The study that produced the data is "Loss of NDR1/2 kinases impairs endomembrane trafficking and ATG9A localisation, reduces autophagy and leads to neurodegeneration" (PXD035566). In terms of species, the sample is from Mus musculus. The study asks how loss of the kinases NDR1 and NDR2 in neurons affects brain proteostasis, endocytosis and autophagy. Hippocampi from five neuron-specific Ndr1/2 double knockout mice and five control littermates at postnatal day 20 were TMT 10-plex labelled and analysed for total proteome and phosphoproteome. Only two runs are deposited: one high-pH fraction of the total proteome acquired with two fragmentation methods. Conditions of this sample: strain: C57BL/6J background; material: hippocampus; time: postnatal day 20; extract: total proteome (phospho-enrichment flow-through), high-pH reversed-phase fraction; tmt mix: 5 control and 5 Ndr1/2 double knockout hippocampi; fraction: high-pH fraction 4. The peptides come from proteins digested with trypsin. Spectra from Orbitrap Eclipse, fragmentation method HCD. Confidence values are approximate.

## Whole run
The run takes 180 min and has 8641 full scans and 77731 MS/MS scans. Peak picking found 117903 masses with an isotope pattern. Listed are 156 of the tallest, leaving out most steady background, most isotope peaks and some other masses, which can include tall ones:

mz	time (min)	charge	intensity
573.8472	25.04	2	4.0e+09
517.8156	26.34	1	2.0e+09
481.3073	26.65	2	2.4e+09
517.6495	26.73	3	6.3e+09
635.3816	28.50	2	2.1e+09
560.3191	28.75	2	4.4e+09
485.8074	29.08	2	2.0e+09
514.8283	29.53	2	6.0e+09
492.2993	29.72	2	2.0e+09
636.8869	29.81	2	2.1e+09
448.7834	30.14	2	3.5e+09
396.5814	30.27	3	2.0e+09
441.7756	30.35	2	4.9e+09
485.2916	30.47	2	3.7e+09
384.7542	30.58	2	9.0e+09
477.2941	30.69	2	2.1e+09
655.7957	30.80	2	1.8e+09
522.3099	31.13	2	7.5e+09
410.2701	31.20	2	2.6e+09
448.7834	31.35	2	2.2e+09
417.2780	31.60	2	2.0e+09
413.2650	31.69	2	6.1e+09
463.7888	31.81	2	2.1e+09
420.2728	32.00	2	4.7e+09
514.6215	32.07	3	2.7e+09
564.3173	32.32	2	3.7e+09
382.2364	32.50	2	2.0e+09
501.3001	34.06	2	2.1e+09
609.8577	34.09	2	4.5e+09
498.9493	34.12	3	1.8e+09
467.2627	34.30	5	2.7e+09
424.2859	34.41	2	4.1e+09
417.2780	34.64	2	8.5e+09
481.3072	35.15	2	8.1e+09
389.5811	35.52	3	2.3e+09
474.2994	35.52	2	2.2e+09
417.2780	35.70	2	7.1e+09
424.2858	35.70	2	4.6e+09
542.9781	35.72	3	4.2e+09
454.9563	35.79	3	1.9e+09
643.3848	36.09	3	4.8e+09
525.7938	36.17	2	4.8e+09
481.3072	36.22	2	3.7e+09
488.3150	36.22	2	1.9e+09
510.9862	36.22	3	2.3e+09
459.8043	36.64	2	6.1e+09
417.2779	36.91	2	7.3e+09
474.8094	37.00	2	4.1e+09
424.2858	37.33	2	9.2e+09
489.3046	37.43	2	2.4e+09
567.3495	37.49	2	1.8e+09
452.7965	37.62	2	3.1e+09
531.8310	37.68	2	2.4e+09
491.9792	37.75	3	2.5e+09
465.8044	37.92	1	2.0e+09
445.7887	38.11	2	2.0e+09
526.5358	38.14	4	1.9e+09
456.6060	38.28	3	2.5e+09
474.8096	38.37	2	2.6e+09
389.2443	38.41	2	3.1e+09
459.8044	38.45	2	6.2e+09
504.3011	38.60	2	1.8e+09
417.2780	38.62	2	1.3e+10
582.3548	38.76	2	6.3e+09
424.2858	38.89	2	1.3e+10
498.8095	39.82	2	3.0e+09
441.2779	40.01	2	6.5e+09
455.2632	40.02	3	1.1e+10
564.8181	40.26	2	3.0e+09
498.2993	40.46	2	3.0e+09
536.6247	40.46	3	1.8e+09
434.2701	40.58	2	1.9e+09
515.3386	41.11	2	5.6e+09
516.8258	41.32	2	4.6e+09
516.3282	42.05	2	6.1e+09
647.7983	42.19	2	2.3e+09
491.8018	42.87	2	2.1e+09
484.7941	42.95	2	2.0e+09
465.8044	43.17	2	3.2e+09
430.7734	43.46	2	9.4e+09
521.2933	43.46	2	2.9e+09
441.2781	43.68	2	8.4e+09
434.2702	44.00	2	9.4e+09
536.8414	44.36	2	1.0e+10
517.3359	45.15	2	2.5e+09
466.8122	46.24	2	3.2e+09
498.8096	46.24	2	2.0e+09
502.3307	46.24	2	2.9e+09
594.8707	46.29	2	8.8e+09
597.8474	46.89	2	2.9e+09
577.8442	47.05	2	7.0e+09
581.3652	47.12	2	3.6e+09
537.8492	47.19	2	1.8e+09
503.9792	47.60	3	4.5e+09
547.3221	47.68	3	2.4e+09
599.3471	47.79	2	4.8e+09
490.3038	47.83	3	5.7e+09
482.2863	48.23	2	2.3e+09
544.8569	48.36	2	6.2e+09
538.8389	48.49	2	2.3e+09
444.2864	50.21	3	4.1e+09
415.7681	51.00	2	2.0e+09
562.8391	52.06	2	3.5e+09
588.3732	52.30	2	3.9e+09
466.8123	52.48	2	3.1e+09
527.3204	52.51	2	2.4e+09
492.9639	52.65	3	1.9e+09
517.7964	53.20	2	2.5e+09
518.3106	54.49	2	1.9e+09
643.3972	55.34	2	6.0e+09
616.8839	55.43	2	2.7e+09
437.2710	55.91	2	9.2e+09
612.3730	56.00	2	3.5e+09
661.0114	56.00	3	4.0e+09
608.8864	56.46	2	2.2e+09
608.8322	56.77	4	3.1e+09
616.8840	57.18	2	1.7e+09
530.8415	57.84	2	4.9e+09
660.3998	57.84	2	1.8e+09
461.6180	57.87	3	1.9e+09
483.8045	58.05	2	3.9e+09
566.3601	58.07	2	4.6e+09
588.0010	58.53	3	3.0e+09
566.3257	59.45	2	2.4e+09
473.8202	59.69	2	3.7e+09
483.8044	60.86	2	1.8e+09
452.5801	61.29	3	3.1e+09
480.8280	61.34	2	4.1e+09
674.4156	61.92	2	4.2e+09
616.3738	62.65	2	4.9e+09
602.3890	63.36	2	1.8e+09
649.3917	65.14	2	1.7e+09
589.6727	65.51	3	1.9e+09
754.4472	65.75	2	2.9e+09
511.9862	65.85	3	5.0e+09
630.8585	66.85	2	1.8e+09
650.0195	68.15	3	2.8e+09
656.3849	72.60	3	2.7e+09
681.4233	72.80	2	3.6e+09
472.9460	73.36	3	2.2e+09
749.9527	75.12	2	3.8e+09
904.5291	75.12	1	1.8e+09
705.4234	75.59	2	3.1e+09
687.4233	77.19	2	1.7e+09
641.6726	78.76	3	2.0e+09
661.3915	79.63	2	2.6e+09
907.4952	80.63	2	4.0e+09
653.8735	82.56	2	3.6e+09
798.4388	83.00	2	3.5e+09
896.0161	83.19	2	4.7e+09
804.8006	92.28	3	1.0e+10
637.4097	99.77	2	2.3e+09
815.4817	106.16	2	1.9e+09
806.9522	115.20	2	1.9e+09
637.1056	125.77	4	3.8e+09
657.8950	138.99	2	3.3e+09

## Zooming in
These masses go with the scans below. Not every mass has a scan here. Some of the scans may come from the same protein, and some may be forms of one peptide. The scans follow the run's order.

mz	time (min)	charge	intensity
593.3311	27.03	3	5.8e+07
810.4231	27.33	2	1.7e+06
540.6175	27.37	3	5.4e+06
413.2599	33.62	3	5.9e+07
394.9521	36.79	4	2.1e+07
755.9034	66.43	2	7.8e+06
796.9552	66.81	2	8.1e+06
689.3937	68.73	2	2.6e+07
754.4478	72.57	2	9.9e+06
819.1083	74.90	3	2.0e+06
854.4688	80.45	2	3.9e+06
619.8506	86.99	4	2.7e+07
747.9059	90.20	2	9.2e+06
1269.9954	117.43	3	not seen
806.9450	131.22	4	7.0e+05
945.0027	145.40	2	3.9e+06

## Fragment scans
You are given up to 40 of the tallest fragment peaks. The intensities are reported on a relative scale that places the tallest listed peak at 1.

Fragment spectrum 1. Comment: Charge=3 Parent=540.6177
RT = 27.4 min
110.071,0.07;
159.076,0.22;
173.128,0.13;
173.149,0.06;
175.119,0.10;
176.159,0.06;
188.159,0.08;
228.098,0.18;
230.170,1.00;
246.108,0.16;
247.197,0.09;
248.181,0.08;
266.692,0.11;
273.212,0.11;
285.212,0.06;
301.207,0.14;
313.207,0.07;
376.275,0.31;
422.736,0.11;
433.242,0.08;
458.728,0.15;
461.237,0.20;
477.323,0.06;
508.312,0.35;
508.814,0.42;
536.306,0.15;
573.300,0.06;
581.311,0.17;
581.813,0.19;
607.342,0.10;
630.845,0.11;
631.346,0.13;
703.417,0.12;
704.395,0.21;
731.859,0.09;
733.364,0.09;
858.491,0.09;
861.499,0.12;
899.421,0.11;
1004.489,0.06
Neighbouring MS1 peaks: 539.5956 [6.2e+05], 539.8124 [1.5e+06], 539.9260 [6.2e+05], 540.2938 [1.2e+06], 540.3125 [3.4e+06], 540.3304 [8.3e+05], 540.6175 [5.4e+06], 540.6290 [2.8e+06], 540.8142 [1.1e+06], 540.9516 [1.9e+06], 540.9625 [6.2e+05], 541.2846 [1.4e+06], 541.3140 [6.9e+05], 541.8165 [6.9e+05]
Annotated peaks:
ion	m/z
y1	376.275
y2	536.306
y3	607.342
y4	704.395
b1	301.207
b2	461.237
b6^2	458.728
b6-NH3	899.421
a1	273.212
a2	433.242
intact tag	230.170
Putative peptide: (tmt)-AC(cam)PSRDPAC(cam)K(tmt) 99%
Source protein: E3 ubiquitin-protein ligase HECTD3 (Hectd3, Q3U487)

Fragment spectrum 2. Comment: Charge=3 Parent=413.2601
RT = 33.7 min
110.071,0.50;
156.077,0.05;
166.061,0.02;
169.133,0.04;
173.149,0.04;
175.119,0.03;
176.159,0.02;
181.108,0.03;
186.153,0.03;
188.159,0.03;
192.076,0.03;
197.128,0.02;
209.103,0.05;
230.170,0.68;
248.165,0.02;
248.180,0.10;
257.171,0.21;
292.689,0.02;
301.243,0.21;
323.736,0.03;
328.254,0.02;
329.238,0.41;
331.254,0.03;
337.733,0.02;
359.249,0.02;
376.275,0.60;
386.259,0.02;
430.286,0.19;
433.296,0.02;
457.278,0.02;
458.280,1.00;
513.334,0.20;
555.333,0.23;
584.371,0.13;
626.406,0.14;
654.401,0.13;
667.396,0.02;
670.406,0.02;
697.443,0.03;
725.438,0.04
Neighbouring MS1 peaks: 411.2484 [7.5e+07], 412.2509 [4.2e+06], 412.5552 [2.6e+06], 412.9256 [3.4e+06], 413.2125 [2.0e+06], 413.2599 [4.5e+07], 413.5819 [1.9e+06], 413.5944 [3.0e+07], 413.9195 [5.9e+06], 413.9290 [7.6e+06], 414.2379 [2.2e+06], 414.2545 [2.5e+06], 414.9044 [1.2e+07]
Annotated peaks:
ion	m/z
y1	376.275
y2	513.334
y2^2	257.171
y3	584.371
y3^2	292.689
b1	329.238
b2	458.280
b3	555.333
b4	654.401
b5	725.438
y1-NH3	359.249
a1	301.243
a2	430.286
a4	626.406
a5	697.443
internal-PV-CO	169.133
internal-AH-CO	181.108
internal-PV	197.128
internal-AH	209.103
immonium H	110.071
intact tag	230.170
Putative peptide: (tmt)-VEPVAHK(tmt) 99%
Source protein: Band 4.1-like protein 2 (Epb41l2, O70318)

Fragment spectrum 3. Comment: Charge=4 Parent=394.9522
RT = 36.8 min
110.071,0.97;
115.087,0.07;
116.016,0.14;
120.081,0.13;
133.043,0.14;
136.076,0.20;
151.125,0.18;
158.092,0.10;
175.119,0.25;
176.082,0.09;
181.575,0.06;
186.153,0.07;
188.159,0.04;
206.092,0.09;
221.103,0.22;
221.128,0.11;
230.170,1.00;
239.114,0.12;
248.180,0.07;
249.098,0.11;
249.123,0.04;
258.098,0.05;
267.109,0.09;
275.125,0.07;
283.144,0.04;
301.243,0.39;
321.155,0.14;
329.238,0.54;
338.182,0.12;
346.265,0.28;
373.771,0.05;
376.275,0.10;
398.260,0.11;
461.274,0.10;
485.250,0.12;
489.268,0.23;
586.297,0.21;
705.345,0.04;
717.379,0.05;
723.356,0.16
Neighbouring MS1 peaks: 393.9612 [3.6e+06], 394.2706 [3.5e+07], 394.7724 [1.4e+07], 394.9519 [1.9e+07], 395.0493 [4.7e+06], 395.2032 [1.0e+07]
Annotated peaks:
ion	m/z
y1	175.119
y2	338.182
y3	485.250
y4	586.297
y5	723.356
b1	329.238
b2	489.268
b4	717.379
y1-NH3	158.092
y2-NH3	321.155
y5-H2O	705.345
a1	301.243
a2	461.274
internal-HT-H2O	221.103
internal-TF-CO	221.128
internal-HT	239.114
internal-EH-H2O	249.098
internal-TF	249.123
internal-EH	267.109
internal-HH	275.125
immonium H	110.071
immonium F	120.081
immonium C(cam)	133.043
immonium Y	136.076
intact tag	230.170
Putative peptide: (tmt)-VC(cam)VEHHTFYR 99%
Source protein: Band 4.1-like protein 2 (Epb41l2, O70318)

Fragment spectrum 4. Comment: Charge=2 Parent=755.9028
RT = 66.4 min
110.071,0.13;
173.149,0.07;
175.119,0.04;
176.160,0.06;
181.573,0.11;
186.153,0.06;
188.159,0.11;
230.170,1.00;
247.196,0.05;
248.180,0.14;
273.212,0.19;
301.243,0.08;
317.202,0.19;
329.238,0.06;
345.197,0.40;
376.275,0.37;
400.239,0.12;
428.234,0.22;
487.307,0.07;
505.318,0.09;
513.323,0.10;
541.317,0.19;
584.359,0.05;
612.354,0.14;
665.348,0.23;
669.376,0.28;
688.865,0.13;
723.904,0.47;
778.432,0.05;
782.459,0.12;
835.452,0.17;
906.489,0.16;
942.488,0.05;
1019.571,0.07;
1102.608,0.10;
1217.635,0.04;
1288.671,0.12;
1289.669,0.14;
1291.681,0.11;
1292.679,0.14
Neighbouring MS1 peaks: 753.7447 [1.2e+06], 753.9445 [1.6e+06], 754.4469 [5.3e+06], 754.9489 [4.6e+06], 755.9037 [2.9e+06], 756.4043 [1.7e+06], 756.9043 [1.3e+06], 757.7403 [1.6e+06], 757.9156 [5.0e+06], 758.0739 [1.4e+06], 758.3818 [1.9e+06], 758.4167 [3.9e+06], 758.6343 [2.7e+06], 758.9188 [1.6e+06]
Annotated peaks:
ion	m/z
y1	376.275
y2	505.318
y3	665.348
y4	778.432
y5	835.452
y6	906.489
y7	1019.571
b1	345.197
y2-H2O	487.307
y8-CH4SO	1102.608
b2-CH4SO	428.234
b3-CH4SO	541.317
b4-CH4SO	612.354
b5-CH4SO	669.376
b6-CH4SO	782.459
b7-CH4SO	942.488
a1	317.202
parent-CH4SO^2	723.904
intact tag	230.170
Putative peptide: (tmt)-DM(ox)LAGIC(cam)EK(tmt) 99%
Source protein: Regulator of G-protein signaling 14 (Rgs14, P97492)

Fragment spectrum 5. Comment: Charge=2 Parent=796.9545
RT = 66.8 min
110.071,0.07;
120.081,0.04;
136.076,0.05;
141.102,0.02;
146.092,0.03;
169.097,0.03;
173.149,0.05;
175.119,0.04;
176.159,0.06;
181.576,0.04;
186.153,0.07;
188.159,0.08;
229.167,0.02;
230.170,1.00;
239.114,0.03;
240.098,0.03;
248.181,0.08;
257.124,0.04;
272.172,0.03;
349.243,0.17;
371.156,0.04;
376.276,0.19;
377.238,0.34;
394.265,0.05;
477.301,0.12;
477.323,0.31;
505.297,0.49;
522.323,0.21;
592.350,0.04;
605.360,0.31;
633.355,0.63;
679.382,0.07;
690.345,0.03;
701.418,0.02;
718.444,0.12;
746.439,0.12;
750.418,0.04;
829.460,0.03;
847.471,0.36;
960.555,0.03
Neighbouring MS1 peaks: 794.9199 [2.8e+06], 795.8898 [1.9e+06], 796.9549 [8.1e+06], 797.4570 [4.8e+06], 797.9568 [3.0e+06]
Annotated peaks:
ion	m/z
y1	376.276
y2	477.323
y3	592.350
y4	679.382
y5	750.418
y6	847.471
y7	960.555
b1	377.238
b2	505.297
b3	633.355
b4	746.439
y6-H2O	829.460
a1	349.243
a2	477.301
a3	605.360
a4	718.444
internal-PA-CO	141.102
internal-PA	169.097
internal-QQ	257.124
internal-PASD	371.156
immonium F	120.081
intact tag	230.170
Putative peptide: (tmt)-FQQIPASDTK(tmt) 99%
Source protein: Regulator of G-protein signaling 14 (Rgs14, P97492)

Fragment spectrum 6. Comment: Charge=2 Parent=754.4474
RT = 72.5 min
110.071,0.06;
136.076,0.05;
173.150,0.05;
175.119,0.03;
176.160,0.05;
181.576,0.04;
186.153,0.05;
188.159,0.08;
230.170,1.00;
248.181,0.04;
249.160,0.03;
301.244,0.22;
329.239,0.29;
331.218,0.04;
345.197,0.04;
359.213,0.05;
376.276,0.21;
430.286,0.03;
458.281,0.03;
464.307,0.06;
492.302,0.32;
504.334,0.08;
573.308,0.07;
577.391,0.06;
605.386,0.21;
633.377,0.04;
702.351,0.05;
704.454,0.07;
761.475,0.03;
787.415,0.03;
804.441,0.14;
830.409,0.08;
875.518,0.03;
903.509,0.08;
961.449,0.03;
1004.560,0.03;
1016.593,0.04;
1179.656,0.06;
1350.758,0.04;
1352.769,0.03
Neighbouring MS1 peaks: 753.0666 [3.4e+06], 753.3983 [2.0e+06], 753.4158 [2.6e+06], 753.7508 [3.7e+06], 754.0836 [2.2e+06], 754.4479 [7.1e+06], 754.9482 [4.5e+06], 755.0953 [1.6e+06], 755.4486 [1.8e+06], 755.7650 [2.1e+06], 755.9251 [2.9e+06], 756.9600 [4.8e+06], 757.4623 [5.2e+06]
Annotated peaks:
ion	m/z
y1	376.276
y2	504.334
y3	633.377
y5	804.441
y6	903.509
y7	1016.593
y8	1179.656
b1	329.239
b2	492.302
b3	605.386
b4	704.454
b5	761.475
b6	875.518
b7	1004.560
y5-NH3	787.415
a1	301.244
a2	464.307
a3	577.391
immonium Y	136.076
intact tag	230.170
Putative peptide: (tmt)-VYLVGNEQK(tmt) 99%
Source protein: Regulator of G-protein signaling 14 (Rgs14, P97492)

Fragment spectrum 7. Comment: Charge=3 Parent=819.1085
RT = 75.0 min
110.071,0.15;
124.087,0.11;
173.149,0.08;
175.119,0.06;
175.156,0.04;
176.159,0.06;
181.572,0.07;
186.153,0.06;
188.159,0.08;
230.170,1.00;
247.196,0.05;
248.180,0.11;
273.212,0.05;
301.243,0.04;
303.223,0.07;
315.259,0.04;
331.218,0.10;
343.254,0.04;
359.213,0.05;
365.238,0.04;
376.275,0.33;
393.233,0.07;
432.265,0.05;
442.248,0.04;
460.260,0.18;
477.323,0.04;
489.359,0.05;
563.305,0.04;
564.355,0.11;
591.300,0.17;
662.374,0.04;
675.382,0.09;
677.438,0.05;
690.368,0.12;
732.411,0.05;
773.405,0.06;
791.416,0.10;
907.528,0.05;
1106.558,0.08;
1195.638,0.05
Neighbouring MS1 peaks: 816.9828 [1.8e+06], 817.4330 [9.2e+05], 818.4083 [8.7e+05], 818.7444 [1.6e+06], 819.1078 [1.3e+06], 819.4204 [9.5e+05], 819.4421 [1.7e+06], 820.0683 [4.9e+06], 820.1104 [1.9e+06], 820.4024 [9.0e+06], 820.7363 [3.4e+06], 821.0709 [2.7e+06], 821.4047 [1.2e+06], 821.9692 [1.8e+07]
Annotated peaks:
ion	m/z
y1	376.275
y2	477.323
y3	564.355
y4	677.438
y6	907.528
y10^2	675.382
b1	331.218
b2	460.260
b3	591.300
b4	690.368
b5	791.416
b8	1106.558
b2-H2O	442.248
b5-H2O	773.405
a1	303.223
a2	432.265
a3	563.305
a4	662.374
intact tag	230.170
Putative peptide: (tmt)-TEMVTISDASQRTEISTK(tmt) 99%
Source protein: Band 4.1-like protein 2 (Epb41l2, O70318)

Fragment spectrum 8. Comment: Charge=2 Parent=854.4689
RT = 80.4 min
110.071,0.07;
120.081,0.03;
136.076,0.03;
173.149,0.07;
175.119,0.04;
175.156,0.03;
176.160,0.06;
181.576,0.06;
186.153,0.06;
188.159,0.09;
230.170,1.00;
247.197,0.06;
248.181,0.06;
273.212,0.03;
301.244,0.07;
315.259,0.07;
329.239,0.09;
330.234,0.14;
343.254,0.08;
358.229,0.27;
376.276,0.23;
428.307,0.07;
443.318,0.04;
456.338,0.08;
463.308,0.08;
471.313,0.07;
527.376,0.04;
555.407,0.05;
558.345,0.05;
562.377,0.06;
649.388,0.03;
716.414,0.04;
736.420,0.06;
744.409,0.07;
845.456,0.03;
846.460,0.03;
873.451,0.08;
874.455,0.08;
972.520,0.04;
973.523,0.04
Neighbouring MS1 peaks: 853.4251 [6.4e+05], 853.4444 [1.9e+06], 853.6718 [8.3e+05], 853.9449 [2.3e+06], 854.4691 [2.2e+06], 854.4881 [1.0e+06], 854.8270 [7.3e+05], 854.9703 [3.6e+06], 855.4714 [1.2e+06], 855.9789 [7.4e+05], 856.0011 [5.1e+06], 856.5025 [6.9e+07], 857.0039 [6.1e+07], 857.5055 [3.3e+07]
Annotated peaks:
ion	m/z
y1	376.276
y2	463.308
y3	649.388
y4	736.420
b1	358.229
b2	471.313
b3	558.345
b5	744.409
b6	873.451
b7	972.520
a1	330.234
a2	443.318
a5	716.414
a6	845.456
intact tag	230.170
a6 M+1	846.460
b6 M+1	874.455
b7 M+1	973.523
Putative peptide: (tmt)-QLSGEEVSWSK(tmt) 99%
Source protein: E3 ubiquitin-protein ligase HECTD3 (Hectd3, Q3U487)

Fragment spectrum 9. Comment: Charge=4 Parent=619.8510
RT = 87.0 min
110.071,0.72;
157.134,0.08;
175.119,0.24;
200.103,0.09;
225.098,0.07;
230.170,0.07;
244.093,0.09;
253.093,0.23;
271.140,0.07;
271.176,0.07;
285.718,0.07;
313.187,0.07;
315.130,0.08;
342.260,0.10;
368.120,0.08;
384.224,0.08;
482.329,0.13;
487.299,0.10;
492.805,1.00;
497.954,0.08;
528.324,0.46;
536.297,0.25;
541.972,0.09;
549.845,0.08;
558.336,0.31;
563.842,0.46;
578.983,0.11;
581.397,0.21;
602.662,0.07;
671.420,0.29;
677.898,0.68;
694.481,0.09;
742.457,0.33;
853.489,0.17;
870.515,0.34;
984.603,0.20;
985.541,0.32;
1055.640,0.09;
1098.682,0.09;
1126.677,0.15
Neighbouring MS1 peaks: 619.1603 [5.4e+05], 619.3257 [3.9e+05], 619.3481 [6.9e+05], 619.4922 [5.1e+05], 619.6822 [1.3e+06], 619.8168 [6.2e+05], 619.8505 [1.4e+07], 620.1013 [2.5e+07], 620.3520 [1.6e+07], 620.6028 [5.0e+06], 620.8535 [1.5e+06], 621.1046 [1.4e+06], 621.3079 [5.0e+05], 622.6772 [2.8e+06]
Annotated peaks:
ion	m/z
y1	175.119
y4	487.299
y5	558.336
y6	671.420
y7	742.457
y8	870.515
y9	985.541
b7	984.603
b7^2	492.805
b8	1055.640
b8^2	528.324
b9	1126.677
b9^2	563.842
b11^2	677.898
b12^3	497.954
b13^3	536.297
b14^3	578.983
b15^3	602.662
y2-NH3	271.176
y8-NH3	853.489
b2-NH3	482.329
b3-NH3	581.397
b4-NH3	694.481
a9	1098.682
internal-QA	200.103
internal-DH-CO	225.098
internal-DQ	244.093
internal-DH	253.093
internal-AQA	271.140
internal-QAL	313.187
internal-DQA	315.130
internal-DHD	368.120
internal-QALA	384.224
immonium H	110.071
intact tag	230.170
Putative peptide: (tmt)-RIVITGDAALDHDQALAQAIR 99%
Source protein: Band 4.1-like protein 2 (Epb41l2, O70318)

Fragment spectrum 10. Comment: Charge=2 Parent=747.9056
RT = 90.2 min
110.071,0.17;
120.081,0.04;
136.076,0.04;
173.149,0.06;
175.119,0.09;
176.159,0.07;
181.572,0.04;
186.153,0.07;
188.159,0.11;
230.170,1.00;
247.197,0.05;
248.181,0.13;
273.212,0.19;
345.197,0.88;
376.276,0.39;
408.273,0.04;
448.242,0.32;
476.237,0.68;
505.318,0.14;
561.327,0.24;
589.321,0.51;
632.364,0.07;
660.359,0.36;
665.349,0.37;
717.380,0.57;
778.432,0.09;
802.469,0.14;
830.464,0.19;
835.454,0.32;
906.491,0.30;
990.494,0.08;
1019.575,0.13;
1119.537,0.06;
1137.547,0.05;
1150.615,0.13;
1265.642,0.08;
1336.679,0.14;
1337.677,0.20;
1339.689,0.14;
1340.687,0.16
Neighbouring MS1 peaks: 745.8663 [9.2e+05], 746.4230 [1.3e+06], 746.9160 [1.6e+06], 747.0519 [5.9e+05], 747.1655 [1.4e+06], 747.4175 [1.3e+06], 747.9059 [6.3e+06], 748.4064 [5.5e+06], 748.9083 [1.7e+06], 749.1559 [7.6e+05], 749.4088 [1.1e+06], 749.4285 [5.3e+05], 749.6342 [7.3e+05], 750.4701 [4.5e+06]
Against scan 4, the neutral mass is about 15.99 Da lighter. Recurring here: scan 4's b1, y1, y2, y3, y4, y5, y6 and y7.
Annotated peaks:
ion	m/z
y1	376.276
y2	505.318
y3	665.349
y4	778.432
y5	835.454
y6	906.491
y7	1019.575
y8	1150.615
b1	345.197
b2	476.237
b3	589.321
b4	660.359
b5	717.380
b6	830.464
b7	990.494
b8	1119.537
a2	448.242
a3	561.327
a4	632.364
a6	802.469
intact tag	230.170
Putative peptide: (tmt)-DMLAGIC(cam)EK(tmt) 99%
Source protein: Regulator of G-protein signaling 14 (Rgs14, P97492)

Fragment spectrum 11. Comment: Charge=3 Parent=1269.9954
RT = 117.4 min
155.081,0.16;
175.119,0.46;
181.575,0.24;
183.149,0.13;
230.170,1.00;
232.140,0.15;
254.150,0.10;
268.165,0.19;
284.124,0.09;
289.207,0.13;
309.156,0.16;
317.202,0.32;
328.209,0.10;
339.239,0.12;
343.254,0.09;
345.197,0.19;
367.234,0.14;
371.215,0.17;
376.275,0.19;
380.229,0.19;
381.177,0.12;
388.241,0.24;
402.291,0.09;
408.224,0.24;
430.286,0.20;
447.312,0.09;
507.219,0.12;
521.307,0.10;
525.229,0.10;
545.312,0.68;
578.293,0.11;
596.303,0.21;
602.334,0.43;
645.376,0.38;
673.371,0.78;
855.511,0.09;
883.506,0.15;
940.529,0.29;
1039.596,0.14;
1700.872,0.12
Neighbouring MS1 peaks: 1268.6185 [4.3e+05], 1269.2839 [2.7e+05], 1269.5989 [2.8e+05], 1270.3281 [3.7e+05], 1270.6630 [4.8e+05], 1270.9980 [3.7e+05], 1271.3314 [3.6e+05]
Annotated peaks:
ion	m/z
y1	175.119
y3	388.241
b1	317.202
b2	430.286
b3	545.312
b4	602.334
b5	673.371
b7	883.506
b8	940.529
b9	1039.596
y3-NH3	371.215
a1	289.207
a2	402.291
a5	645.376
a7	855.511
internal-PG	155.081
internal-VPG	254.150
internal-PIG	268.165
internal-PGE	284.124
internal-PGPG	309.156
internal-PIGV	367.234
internal-PPGE	381.177
internal-PGPGV	408.224
internal-PGPGVI	521.307
internal-PPGEGS	525.229
intact tag	230.170
Putative peptide: (tmt)-SLDGAPIGVVDQSPPGEGSVPGPGVISYTTIQDGRR 90%
Source protein: Band 4.1-like protein 2 (Epb41l2, O70318)

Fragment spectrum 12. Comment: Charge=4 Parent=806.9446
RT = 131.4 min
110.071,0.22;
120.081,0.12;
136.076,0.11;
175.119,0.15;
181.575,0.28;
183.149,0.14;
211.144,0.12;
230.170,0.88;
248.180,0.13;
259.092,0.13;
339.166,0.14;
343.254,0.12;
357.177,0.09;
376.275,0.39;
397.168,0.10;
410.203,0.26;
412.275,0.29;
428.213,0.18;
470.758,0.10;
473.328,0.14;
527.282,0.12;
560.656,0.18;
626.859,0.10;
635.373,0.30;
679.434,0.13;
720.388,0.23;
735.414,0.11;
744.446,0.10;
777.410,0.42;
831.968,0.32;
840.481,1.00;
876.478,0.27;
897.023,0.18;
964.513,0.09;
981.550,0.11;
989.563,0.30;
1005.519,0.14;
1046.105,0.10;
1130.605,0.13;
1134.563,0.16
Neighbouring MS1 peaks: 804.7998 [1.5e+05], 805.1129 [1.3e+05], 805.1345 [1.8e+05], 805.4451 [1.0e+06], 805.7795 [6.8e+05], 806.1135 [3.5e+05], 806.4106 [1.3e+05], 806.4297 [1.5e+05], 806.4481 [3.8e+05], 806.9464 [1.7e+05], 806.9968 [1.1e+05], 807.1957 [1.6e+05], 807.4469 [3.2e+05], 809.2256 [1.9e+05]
Annotated peaks:
ion	m/z
y1	376.275
y9^2	635.373
y11^2	735.414
y13^2	840.481
y13^3	560.656
y14^2	897.023
y16^2	989.563
y17^2	1046.105
b1	397.168
b4	720.388
b5	777.410
b6	876.478
b7	1005.519
b8	1134.563
y9-NH3^2	626.859
y13-NH3^2	831.968
b2-H3PO4	412.275
b5-H3PO4	679.434
internal-LP-CO	183.149
internal-LP	211.144
internal-EE	259.092
internal-ELGQ	428.213
intact tag	230.170
Putative peptide: (tmt)-S(ph)LPLGVEELGQLPLAEGPC(cam)GRPLRK(tmt) 99%
Source protein: Regulator of G-protein signaling 14 (Rgs14, P97492)

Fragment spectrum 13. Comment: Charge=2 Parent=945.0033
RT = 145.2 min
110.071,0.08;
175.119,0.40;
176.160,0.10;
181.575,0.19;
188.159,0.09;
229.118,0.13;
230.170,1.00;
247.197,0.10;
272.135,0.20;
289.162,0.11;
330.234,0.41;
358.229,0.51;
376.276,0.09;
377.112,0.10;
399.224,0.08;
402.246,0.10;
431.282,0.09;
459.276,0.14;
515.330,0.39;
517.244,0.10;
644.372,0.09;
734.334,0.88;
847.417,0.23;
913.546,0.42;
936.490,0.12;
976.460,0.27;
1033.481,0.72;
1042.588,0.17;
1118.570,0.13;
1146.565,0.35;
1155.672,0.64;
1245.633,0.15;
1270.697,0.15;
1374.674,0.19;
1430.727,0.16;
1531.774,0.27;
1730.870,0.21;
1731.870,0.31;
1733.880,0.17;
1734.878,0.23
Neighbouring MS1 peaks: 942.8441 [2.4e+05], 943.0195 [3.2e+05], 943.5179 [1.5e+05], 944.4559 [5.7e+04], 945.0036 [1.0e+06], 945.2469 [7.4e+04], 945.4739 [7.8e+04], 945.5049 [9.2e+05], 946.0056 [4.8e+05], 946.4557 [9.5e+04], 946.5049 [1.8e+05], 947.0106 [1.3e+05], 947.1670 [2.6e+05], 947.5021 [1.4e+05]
Annotated peaks:
ion	m/z
y1	175.119
y2	289.162
y3	402.246
y4	515.330
y5	644.372
y8	913.546
y9	1042.588
y10	1155.672
y11	1270.697
y12	1430.727
y13	1531.774
b1	358.229
b2	459.276
b4	734.334
b5	847.417
b6	976.460
b7	1033.481
b8	1146.565
b9	1245.633
b10	1374.674
y2-NH3	272.135
a1	330.234
a2	431.282
a8	1118.570
parent-NH3^2	936.490
internal-DI	229.118
internal-TC(cam)D	377.112
internal-EGLV	399.224
intact tag	230.170
Putative peptide: (tmt)-QTC(cam)DIEGLVELLNR 99%
Source protein: Regulator of G-protein signaling 14 (Rgs14, P97492)

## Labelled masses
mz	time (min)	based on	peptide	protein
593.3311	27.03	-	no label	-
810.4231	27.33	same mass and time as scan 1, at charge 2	(tmt)-AC(cam)PSRDPAC(cam)K(tmt)	Hectd3
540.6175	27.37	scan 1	(tmt)-AC(cam)PSRDPAC(cam)K(tmt)	Hectd3
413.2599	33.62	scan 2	(tmt)-VEPVAHK(tmt)	Epb41l2
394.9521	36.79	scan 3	(tmt)-VC(cam)VEHHTFYR	Epb41l2
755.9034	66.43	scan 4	(tmt)-DM(ox)LAGIC(cam)EK(tmt)	Rgs14
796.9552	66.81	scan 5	(tmt)-FQQIPASDTK(tmt)	Rgs14
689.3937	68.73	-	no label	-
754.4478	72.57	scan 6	(tmt)-VYLVGNEQK(tmt)	Rgs14
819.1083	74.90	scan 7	(tmt)-TEMVTISDASQRTEISTK(tmt)	Epb41l2
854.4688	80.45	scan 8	(tmt)-QLSGEEVSWSK(tmt)	Hectd3
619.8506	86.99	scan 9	(tmt)-RIVITGDAALDHDQALAQAIR	Epb41l2
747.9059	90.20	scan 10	(tmt)-DMLAGIC(cam)EK(tmt)	Rgs14
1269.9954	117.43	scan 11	(tmt)-SLDGAPIGVVDQSPPGEGSVPGPGVISYTTIQDGRR	Epb41l2
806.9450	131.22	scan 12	(tmt)-S(ph)LPLGVEELGQLPLAEGPC(cam)GRPLRK(tmt)	Rgs14
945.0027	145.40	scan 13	(tmt)-QTC(cam)DIEGLVELLNR	Rgs14

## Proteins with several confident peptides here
- Scans 1 and 8: 2 peptides of E3 ubiquitin-protein ligase HECTD3 (Hectd3, Q3U487). These scans cover residues 486-495 and 626-636 of its 861 residues.
- Scans 2, 3, 7, 9 and 11: 5 peptides of Band 4.1-like protein 2 (Epb41l2, O70318). These scans cover residues 480-489, 543-578, 709-715, 858-875 and 940-960 of its 988 residues.
- Scans 4, 5, 6, 10, 12 and 13: 5 peptides of Regulator of G-protein signaling 14 (Rgs14, P97492). These scans cover residues 103-112, 218-242, 327-335, 345-353 and 496-509 of its 547 residues.